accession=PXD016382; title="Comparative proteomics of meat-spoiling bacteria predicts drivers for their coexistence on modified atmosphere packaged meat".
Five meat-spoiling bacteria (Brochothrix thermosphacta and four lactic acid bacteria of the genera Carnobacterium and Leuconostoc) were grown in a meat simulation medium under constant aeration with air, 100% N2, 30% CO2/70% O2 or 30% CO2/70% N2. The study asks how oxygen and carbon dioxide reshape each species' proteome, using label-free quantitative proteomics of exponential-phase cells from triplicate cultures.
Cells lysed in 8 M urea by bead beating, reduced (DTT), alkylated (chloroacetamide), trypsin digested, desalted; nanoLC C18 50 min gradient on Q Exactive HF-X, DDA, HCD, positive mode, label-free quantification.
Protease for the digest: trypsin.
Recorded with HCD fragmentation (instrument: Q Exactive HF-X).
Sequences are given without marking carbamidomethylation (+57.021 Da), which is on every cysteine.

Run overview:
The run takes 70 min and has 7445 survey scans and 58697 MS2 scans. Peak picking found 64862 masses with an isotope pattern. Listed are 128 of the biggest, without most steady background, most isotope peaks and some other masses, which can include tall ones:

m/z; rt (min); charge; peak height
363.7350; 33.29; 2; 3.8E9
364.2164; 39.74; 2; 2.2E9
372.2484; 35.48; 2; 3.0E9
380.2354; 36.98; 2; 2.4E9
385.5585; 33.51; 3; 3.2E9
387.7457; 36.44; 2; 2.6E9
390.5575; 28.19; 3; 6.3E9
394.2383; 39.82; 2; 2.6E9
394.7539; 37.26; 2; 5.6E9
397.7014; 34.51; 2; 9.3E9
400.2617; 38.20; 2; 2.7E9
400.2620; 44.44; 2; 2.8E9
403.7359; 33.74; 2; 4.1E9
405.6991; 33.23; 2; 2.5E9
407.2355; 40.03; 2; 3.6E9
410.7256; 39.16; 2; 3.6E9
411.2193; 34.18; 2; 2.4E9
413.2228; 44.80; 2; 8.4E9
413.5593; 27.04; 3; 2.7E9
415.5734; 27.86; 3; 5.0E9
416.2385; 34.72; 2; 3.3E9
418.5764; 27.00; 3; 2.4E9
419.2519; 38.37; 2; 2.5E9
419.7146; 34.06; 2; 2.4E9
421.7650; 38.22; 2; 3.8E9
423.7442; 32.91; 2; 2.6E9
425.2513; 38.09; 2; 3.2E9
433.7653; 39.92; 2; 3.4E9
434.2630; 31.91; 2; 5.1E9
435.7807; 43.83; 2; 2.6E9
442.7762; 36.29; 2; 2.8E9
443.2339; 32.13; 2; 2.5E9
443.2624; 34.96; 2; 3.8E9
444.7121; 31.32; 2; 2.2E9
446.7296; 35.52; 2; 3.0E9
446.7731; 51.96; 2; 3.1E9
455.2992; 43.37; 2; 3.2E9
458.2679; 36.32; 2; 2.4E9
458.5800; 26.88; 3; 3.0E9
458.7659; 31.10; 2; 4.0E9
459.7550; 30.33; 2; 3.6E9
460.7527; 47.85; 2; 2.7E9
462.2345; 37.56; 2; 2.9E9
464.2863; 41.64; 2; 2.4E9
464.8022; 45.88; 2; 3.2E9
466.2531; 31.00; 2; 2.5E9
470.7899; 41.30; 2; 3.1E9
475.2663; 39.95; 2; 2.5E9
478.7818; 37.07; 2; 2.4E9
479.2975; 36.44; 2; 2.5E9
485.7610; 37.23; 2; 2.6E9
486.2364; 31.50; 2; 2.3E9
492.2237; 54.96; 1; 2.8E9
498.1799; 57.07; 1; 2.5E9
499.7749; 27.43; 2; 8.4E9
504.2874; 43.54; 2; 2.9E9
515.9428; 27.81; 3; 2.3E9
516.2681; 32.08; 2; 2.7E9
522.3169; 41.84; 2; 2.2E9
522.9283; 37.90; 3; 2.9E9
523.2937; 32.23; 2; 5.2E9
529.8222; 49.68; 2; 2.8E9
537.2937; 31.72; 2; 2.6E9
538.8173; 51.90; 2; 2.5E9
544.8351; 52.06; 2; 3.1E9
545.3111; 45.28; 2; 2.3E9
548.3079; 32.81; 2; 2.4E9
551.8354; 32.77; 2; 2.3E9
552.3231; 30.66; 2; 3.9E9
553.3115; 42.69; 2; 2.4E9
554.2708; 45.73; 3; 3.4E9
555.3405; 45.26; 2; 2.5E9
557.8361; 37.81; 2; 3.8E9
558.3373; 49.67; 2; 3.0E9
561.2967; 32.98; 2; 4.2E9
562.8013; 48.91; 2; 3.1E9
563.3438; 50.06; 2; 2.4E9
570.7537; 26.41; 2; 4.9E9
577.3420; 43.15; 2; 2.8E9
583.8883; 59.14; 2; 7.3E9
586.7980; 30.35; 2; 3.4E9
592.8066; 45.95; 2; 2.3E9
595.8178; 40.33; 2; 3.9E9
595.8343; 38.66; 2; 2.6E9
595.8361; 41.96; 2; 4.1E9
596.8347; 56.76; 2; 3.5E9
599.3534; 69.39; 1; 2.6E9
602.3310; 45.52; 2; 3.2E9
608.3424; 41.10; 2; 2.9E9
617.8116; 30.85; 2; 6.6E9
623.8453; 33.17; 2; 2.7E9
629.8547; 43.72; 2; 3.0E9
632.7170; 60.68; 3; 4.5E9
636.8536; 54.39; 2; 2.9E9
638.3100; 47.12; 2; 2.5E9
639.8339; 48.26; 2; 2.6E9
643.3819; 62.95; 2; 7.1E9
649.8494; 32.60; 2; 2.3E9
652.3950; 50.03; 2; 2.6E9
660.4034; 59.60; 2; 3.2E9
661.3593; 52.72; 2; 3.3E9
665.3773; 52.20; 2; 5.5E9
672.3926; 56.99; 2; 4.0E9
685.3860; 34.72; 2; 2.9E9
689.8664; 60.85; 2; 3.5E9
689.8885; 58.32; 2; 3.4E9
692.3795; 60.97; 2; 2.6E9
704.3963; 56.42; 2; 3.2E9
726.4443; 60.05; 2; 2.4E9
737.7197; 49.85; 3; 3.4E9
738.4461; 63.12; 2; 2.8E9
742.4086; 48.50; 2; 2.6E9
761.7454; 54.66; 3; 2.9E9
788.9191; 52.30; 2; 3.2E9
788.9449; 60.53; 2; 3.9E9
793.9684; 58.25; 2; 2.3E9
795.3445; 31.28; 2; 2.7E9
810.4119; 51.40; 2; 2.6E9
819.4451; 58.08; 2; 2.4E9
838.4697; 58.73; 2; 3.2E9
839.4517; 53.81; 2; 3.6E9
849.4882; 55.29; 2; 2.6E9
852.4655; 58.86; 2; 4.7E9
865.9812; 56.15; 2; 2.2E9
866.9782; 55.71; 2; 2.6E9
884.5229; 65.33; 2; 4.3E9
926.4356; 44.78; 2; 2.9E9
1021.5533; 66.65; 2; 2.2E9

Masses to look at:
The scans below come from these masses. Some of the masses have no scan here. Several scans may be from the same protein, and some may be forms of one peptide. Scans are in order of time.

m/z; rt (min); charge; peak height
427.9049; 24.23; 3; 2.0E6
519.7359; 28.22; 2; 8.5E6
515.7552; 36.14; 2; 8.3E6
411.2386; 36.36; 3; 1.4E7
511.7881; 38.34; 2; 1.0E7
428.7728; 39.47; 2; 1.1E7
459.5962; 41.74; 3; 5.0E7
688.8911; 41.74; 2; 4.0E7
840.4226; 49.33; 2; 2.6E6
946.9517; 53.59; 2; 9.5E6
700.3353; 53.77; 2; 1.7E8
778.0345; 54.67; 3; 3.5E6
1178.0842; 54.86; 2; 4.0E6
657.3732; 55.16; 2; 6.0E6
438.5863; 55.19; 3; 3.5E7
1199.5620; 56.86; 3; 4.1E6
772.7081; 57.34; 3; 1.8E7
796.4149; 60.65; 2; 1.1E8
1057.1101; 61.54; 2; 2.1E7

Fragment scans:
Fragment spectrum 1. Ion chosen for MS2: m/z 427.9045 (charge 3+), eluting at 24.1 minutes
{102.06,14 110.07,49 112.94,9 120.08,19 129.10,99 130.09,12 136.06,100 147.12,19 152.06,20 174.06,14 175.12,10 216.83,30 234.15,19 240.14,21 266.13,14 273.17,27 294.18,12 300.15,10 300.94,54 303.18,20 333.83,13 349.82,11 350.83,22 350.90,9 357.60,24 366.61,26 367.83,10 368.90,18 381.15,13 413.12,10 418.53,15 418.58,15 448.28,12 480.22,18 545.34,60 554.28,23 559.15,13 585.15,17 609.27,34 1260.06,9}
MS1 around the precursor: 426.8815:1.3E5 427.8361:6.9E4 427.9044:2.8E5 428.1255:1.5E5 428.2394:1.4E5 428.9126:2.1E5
Fragment ions: y1 = 147.12, y2 = 234.15, y4 = 448.28, y5 = 545.34, y5++ = 273.17, b2 = 266.13, b3 = 381.15, b4 = 480.22, b5 = 609.27, y1-H2O = 129.10, y1-NH3 = 130.09, immonium E = 102.06, immonium H = 110.07
Interpretation: HQDVEKPTISK 0.99

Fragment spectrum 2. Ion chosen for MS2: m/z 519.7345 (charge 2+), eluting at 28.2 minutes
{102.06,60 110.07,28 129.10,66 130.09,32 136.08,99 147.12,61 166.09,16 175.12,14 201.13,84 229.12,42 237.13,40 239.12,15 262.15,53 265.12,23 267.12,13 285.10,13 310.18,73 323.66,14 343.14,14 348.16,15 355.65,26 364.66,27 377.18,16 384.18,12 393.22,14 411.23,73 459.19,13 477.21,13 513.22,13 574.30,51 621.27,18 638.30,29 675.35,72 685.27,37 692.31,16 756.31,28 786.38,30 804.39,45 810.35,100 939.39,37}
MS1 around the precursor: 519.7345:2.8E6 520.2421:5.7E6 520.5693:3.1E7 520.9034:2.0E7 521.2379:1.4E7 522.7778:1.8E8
Fragment ions: y1 = 175.12, y2 = 262.15, y3 = 377.18, y5 = 638.30, y7 = 810.35, y8 = 939.39, b2 = 229.12, y5-NH3 = 621.27, a2 = 201.13, immonium E = 102.06
Interpretation: VEGN[Deamidated]NFDSR 0.98

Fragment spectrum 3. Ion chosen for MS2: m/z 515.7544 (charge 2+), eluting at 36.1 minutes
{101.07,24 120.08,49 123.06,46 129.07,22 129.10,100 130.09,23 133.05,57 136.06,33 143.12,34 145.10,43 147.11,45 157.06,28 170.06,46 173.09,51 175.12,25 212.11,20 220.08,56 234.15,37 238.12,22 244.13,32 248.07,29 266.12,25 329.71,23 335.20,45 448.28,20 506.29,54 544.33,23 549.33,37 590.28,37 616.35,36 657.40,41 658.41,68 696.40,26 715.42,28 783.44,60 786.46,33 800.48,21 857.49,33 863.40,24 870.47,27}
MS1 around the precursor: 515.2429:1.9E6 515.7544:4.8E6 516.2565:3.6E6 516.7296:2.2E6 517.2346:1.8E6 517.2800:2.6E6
Fragment ions: y1 = 147.11, y2 = 234.15, y3 = 335.20, y4 = 448.28, y5 = 549.33, y6 = 696.40, y7 = 783.44, y8 = 870.47, b2 = 248.07, y1-H2O = 129.10, y1-NH3 = 130.09, a1 = 133.05, a2 = 220.08, immonium F = 120.08
Interpretation: CSSFTLTSK 0.99

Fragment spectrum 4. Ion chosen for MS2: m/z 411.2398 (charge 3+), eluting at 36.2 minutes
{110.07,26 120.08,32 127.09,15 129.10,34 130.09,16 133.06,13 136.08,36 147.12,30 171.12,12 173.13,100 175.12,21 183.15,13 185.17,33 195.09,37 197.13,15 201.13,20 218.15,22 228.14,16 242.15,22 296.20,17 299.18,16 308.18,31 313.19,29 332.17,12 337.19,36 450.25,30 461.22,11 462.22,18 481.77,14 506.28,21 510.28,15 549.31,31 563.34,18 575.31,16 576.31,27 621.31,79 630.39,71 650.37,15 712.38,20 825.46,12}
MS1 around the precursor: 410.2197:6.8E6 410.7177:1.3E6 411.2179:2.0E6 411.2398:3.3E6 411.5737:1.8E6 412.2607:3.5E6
Fragment ions: y1 = 147.12, y2 = 218.15, y5 = 549.31, y6 = 712.38, y7 = 825.46, y8++ = 481.77, y9++ = 510.28, y1-H2O = 129.10, y1-NH3 = 130.09, y2-NH3 = 201.13, a2 = 185.17, int(IGH) = 308.18, int(YPA) = 332.17, immonium H = 110.07, immonium Y = 136.08
Interpretation: VIGHIYPAYAK 0.99

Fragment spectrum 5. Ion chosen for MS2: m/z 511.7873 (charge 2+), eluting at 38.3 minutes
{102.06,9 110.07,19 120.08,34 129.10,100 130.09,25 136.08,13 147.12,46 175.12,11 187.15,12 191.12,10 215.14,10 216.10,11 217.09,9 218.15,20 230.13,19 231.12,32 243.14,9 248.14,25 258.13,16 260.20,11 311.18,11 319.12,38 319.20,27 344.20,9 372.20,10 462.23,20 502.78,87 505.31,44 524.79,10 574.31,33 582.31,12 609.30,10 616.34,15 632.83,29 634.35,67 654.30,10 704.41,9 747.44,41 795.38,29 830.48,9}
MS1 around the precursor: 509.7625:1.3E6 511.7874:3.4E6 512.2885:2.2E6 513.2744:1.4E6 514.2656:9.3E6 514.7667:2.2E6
Fragment ions: y1 = 147.12, y2 = 218.15, y3 = 319.20, y5 = 505.31, y6 = 634.35, y7 = 747.44, y1-H2O = 129.10, y1-NH3 = 130.09, y6-H2O = 616.34, b2-H2O = 258.13, b3-NH3 = 372.20, a2 = 248.14, parent-H2O++ = 502.78, int(IE-CO) = 215.14, int(ES) = 217.09, int(IE) = 243.14, immonium E = 102.06, immonium F = 120.08
Interpretation: QFIESVTAK 0.99

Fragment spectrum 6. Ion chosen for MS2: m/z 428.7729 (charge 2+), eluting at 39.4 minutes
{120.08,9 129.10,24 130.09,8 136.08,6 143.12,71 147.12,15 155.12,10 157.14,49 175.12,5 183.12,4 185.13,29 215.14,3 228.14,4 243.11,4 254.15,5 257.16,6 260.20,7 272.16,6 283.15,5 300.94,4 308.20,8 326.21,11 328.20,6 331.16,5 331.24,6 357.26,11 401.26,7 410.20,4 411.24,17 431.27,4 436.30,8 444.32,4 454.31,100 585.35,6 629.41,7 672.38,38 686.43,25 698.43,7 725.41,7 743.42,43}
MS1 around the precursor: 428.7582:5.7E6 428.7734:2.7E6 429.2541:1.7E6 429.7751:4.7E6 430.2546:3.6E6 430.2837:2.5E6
Fragment ions: y1 = 147.12, y2 = 260.20, y3 = 331.24, y6 = 629.41, b2 = 228.14, y1-H2O = 129.10, y1-NH3 = 130.09
Interpretation: QVVQAAIK 0.90

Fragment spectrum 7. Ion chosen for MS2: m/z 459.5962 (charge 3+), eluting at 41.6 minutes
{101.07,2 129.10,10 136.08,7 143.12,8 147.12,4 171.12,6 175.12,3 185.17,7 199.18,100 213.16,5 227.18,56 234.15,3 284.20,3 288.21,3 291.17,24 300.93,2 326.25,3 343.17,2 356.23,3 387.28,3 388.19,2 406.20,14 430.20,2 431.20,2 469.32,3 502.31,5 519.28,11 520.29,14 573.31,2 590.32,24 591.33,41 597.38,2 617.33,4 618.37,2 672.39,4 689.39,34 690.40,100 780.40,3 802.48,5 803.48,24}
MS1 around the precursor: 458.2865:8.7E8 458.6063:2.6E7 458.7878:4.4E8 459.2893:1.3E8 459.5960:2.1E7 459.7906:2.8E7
Fragment ions: y1 = 175.12, y2 = 288.21, y3 = 387.28, y4 = 502.31, y5 = 617.33, y6 = 780.40, b3 = 356.23, b4 = 469.32, b5 = 597.38, immonium Q = 101.07, immonium Y = 136.08
Interpretation: KQVLQYDDVLR 0.90
Probable second peptide in the scan: ILVAIDGSK, 2+, precursor 458.29. Ions: y1 = 147.12, b2 = 227.18, y2 = 234.15, y3 = 291.17, b3 = 326.25, y4 = 406.20, y5 = 519.28, y6 = 590.32, y7 = 689.39, y8 = 802.48

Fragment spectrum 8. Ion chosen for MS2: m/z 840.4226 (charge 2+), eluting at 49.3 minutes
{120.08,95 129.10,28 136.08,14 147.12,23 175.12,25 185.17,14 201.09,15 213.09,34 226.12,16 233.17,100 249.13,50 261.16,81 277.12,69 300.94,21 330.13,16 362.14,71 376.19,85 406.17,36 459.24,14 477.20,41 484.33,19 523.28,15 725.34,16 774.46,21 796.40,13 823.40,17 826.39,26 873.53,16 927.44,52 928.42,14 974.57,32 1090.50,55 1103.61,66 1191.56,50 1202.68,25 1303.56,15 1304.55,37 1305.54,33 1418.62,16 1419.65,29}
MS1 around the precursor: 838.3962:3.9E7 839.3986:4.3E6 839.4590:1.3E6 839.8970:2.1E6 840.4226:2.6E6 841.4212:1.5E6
Fragment ions: y1 = 147.12, y5 = 523.28, y7 = 725.34, y8 = 826.39, y9 = 927.44, y10 = 1090.50, y11 = 1191.56, y13 = 1419.65, b2 = 261.16, b3 = 376.19, y1-H2O = 129.10, a2 = 233.17, immonium F = 120.08, immonium Y = 136.08
Interpretation: IFDLTYTTSDSTTSK 0.90
Probable second peptide in the scan: FEEAVETVQEASVLK, 2+, precursor 839.95. Ions: b2 = 277.12, b3 = 406.17, y9 = 974.57, y10 = 1103.61, y11 = 1202.68

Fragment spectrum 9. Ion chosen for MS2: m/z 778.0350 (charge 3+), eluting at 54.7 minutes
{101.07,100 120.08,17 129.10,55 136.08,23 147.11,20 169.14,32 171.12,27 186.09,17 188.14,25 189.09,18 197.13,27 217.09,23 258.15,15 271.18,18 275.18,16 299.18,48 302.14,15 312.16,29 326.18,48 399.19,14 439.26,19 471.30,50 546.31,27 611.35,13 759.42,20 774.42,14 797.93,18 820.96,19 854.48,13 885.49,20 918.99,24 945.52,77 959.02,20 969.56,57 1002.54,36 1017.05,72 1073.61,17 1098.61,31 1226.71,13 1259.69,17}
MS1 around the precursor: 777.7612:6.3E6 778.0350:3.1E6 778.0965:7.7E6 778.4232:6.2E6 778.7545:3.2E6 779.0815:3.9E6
Fragment ions: b2 = 186.09, a1 = 101.07, immonium F = 120.08, immonium Y = 136.08
Interpretation: QGDPGATQFYLSM[Oxidation]EDELMKR 0.30; or QGDPGATQFYLSMEDELM[Oxidation]KR 0.25

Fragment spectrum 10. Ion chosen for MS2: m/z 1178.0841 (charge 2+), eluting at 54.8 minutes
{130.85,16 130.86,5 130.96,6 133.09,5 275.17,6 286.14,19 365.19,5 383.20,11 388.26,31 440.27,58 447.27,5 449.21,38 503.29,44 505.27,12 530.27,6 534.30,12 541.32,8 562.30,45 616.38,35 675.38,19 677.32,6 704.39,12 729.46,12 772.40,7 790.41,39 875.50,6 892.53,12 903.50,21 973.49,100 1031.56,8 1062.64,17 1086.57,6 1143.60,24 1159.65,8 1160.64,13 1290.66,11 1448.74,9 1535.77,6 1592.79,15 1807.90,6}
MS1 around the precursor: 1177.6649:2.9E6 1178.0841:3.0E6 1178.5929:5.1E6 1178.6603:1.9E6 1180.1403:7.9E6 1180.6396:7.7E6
Fragment ions: y4 = 440.27, y5 = 541.32, y6 = 704.39, y9 = 973.49, y10 = 1086.57, y11 = 1143.60, y12 = 1290.66, y14 = 1448.74, y15 = 1535.77, y16 = 1592.79, y18 = 1807.90, b4-H2O = 383.20, b5-H2O = 530.27
Interpretation: ELSAFSQGSGTFGLPGDYTPPAR 0.99

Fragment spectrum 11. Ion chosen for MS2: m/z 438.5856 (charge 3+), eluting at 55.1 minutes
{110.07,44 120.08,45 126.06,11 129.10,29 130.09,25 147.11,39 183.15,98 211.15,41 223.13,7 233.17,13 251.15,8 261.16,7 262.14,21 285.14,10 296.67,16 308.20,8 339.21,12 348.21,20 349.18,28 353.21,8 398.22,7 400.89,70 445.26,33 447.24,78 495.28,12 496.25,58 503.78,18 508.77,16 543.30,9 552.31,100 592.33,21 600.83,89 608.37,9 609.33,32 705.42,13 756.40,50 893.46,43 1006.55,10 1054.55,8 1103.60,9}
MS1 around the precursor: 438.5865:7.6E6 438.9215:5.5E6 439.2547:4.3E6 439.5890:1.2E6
Fragment ions: y1 = 147.11, y2 = 262.14, y3 = 349.18, y4 = 496.25, y5 = 609.33, y6 = 756.40, y7 = 893.46, y7++ = 447.24, y8 = 1006.55, y8++ = 503.78, y9 = 1103.60, y9++ = 552.31, y10++ = 600.83, y10+++ = 400.89, b2 = 211.15, b3 = 308.20, b6 = 705.42, b6++ = 353.21, y1-H2O = 129.10, y1-NH3 = 130.09, y9-H2O++ = 543.30, a2 = 183.15, int(FI-CO) = 233.17, int(LH) = 251.15, int(FI) = 261.16, int(HF) = 285.14, int(PLH) = 348.21, int(LHF) = 398.22, int(PPLH) = 445.26, int(PLHF) = 495.28, int(PPLHF) = 592.33, int(PLHFI) = 608.37, immonium H = 110.07, immonium F = 120.08
Interpretation: LPPLHFIFSDK 0.99

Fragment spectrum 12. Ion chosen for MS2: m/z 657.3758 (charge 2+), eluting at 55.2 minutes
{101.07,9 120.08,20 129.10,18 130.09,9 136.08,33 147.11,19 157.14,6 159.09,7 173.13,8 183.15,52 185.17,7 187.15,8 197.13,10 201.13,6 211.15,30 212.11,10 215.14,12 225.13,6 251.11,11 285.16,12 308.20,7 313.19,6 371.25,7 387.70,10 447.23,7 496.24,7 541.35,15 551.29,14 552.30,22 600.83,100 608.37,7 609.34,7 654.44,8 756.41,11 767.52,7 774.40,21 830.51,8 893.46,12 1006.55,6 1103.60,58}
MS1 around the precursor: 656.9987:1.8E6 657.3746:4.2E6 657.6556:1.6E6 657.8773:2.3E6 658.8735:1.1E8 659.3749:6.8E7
The same neutral mass as scan 11, at another charge and at about the same time. Shared peaks include that scan's y5, y6, y7, y7++, y8, y9, y9++ and y10++.
Fragment ions: y1 = 147.11, y4 = 496.24, y5 = 609.34, y6 = 756.41, y7 = 893.46, y7++ = 447.23, y8 = 1006.55, y9 = 1103.60, y9++ = 552.30, y10++ = 600.83, b2 = 211.15, b3 = 308.20, y1-H2O = 129.10, y1-NH3 = 130.09, a2 = 183.15, int(PLHFI) = 608.37, immonium F = 120.08
Interpretation: LPPLHFIFSDK 0.99

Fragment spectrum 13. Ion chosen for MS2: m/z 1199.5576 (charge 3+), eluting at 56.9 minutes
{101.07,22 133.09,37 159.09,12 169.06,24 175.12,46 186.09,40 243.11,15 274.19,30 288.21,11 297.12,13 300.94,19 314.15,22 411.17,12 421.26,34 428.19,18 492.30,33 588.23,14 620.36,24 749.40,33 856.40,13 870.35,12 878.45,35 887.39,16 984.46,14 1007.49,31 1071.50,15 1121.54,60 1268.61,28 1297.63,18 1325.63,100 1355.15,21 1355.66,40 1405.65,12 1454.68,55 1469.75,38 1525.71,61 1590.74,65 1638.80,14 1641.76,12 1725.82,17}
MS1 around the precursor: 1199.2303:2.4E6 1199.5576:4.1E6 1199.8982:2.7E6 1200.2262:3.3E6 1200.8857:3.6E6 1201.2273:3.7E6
Fragment ions: y1 = 175.12, y2 = 274.19, y3 = 421.26, y4 = 492.30, y5 = 620.36, y6 = 749.40, y7 = 878.45, y8 = 1007.49, y9 = 1121.54, y10 = 1268.61, y11 = 1325.63, y12 = 1454.68, y13 = 1525.71, y14 = 1638.80, y15 = 1725.82, y23++ = 1297.63, y24++ = 1355.15, y29++ = 1641.76, b2 = 186.09, b3 = 314.15, b4 = 428.19, b5 = 588.23, b8 = 887.39, b20++ = 1071.50, b2-NH3 = 169.06, b3-NH3 = 297.12, b4-NH3 = 411.17, b8-NH3 = 870.35, int(QN) = 243.11, immonium Q = 101.07, y24++ M+1 = 1355.66
Interpretation: GQQNCEAVDAHLGAYQQSLAEGFNEEEQAFVR via the M+1 peak 0.99

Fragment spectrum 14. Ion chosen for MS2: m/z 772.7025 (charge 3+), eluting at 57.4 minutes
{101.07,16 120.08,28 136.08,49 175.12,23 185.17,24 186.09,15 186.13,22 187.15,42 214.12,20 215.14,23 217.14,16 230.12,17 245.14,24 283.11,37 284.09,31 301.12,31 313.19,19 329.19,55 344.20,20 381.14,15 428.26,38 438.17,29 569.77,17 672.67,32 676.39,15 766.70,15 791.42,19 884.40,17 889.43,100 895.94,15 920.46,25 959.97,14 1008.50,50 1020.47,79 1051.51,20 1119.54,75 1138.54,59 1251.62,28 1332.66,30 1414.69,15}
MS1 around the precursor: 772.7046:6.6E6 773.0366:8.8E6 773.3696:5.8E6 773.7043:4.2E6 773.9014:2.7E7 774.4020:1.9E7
Fragment ions: y1 = 175.12, y5 = 676.39, y6 = 791.42, y7 = 920.46, y8 = 1051.51, y9 = 1138.54, y9++ = 569.77, y10 = 1251.62, y11 = 1414.69, y14++ = 895.94, y16++ = 959.97, y17++ = 1008.50, y17+++ = 672.67, b2 = 186.09, b3 = 301.12, b3-H2O = 283.11, b3-NH3 = 284.09, b4-NH3 = 381.14, b5-NH3 = 438.17, b9-H2O = 884.40, a1 = 101.07, parent-H2O+++ = 766.70, int(LM-CO) = 217.14, int(TQ) = 230.12, int(LM) = 245.14, immonium F = 120.08, immonium Y = 136.08
Interpretation: QGDPGATQFYLSMEDELMKR 0.99

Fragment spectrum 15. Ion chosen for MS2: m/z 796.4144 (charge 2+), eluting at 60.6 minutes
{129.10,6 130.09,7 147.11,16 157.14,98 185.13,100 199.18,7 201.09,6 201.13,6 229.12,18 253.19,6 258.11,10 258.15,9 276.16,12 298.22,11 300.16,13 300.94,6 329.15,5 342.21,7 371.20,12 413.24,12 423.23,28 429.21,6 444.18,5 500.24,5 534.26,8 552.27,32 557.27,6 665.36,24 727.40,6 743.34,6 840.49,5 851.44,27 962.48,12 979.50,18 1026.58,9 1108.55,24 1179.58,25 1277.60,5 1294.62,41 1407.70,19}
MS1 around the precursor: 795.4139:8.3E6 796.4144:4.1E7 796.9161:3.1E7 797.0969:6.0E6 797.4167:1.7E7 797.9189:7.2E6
Fragment ions: y1 = 147.11, y2 = 276.16, y3 = 423.23, y4 = 552.27, y5 = 665.36, y6 = 851.44, y7 = 979.50, y8 = 1108.55, y9 = 1179.58, y10 = 1294.62, y11 = 1407.70, b2 = 185.13, b3 = 298.22, b4 = 413.24, y1-H2O = 129.10, y1-NH3 = 130.09, y2-H2O = 258.15, y4-H2O = 534.26, y7-NH3 = 962.48, y10-NH3 = 1277.60, a2 = 157.14, int(AE) = 201.09, int(LD-CO) = 201.13, int(LD) = 229.12, int(EQ) = 258.11, int(LDA) = 300.16, int(AEQ) = 329.15, int(LLD) = 342.21, int(DAEQ) = 444.18
Interpretation: ALLDAEQWLEFEK 0.99

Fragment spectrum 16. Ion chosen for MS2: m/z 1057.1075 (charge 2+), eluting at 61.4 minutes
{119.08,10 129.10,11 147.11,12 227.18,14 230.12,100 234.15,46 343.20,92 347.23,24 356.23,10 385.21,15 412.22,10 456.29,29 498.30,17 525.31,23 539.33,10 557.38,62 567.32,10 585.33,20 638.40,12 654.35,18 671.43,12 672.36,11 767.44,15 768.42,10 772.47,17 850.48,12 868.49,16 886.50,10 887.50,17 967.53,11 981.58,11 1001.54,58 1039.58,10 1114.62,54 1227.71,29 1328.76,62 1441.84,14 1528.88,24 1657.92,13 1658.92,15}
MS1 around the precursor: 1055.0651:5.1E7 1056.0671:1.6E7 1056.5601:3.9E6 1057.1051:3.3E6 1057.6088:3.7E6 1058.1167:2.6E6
Fragment ions: y1 = 147.11, y2 = 234.15, y3 = 347.23, y5 = 557.38, y7 = 772.47, y8 = 887.50, y9 = 1001.54, y10 = 1114.62, y11 = 1227.71, y12 = 1328.76, y13 = 1441.84, y14 = 1528.88, y15 = 1657.92, b2 = 230.12, b3 = 343.20, b4 = 456.29, b5 = 585.33, b6 = 672.36, b8 = 886.50, y1-H2O = 129.10, b5-H2O = 567.32, b6-H2O = 654.35, b7-H2O = 767.44, b7-NH3 = 768.42, b8-H2O = 868.49, b9-H2O = 981.58, int(LL) = 227.18, y15 M+1 = 1658.92
Interpretation: TQLLESITLINDTNPIISK 0.99

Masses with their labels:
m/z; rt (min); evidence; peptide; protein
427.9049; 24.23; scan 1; HQDVEKPTISK; MarR family transcriptional regulator (A0A1D2JW39)
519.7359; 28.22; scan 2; VEGN[Deamidated]NFDSR; secA
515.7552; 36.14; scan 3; CSSFTLTSK; Linear amide C-N hydrolase (A0A1D2LKP9)
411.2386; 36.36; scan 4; VIGHIYPAYAK; plsY
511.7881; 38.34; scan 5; QFIESVTAK; MarR family transcriptional regulator (A0A1D2JW39)
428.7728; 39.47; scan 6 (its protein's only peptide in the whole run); QVVQAAIK; recD2 (rests on one peptide)
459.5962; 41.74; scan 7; KQVLQYDDVLR; secA
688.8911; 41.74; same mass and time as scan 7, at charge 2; KQVLQYDDVLR; secA
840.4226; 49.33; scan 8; IFDLTYTTSDSTTSK; Linear amide C-N hydrolase (A0A1D2LKP9)
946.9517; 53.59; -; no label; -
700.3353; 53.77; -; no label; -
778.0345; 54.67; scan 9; QGDPGATQFYLSM[Oxidation]EDELMKR (only a guess); secA, if the peptide is right
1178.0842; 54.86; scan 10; ELSAFSQGSGTFGLPGDYTPPAR; Linear amide C-N hydrolase (A0A1D2LKP9)
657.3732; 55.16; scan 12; LPPLHFIFSDK; Linear amide C-N hydrolase (A0A1D2LKP9)
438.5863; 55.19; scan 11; LPPLHFIFSDK; Linear amide C-N hydrolase (A0A1D2LKP9)
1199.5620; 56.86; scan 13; GQQNCEAVDAHLGAYQQSLAEGFNEEEQAFVR via the M+1 peak; MarR family transcriptional regulator (A0A1D2JW39)
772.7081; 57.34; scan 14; QGDPGATQFYLSMEDELMKR; secA
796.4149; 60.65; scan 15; ALLDAEQWLEFEK; secA
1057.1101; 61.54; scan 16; TQLLESITLINDTNPIISK; Linear amide C-N hydrolase (A0A1D2LKP9)

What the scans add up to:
- Scans 1, 5 and 13: 3 peptides of MarR family transcriptional regulator (BTBSAS_10039, A0A1D2JW39). These scans cover residues 56-66 and 96-136 of its 137 residues.
- Scans 2, 7, 14 and 15: 4 peptides of Protein translocase subunit SecA (secA, A0A1D2LTI2). These scans cover residues 528-547, 583-602 and 699-711 of its 836 residues. Scan 9 may belong here too.
- Scans 3, 8, 10, 11, 12 and 16: 5 peptides of Linear amide C-N hydrolase (CNY62_12745, A0A1D2LKP9). These scans cover residues 4-12, 40-54, 124-153 and 210-232 of its 333 residues.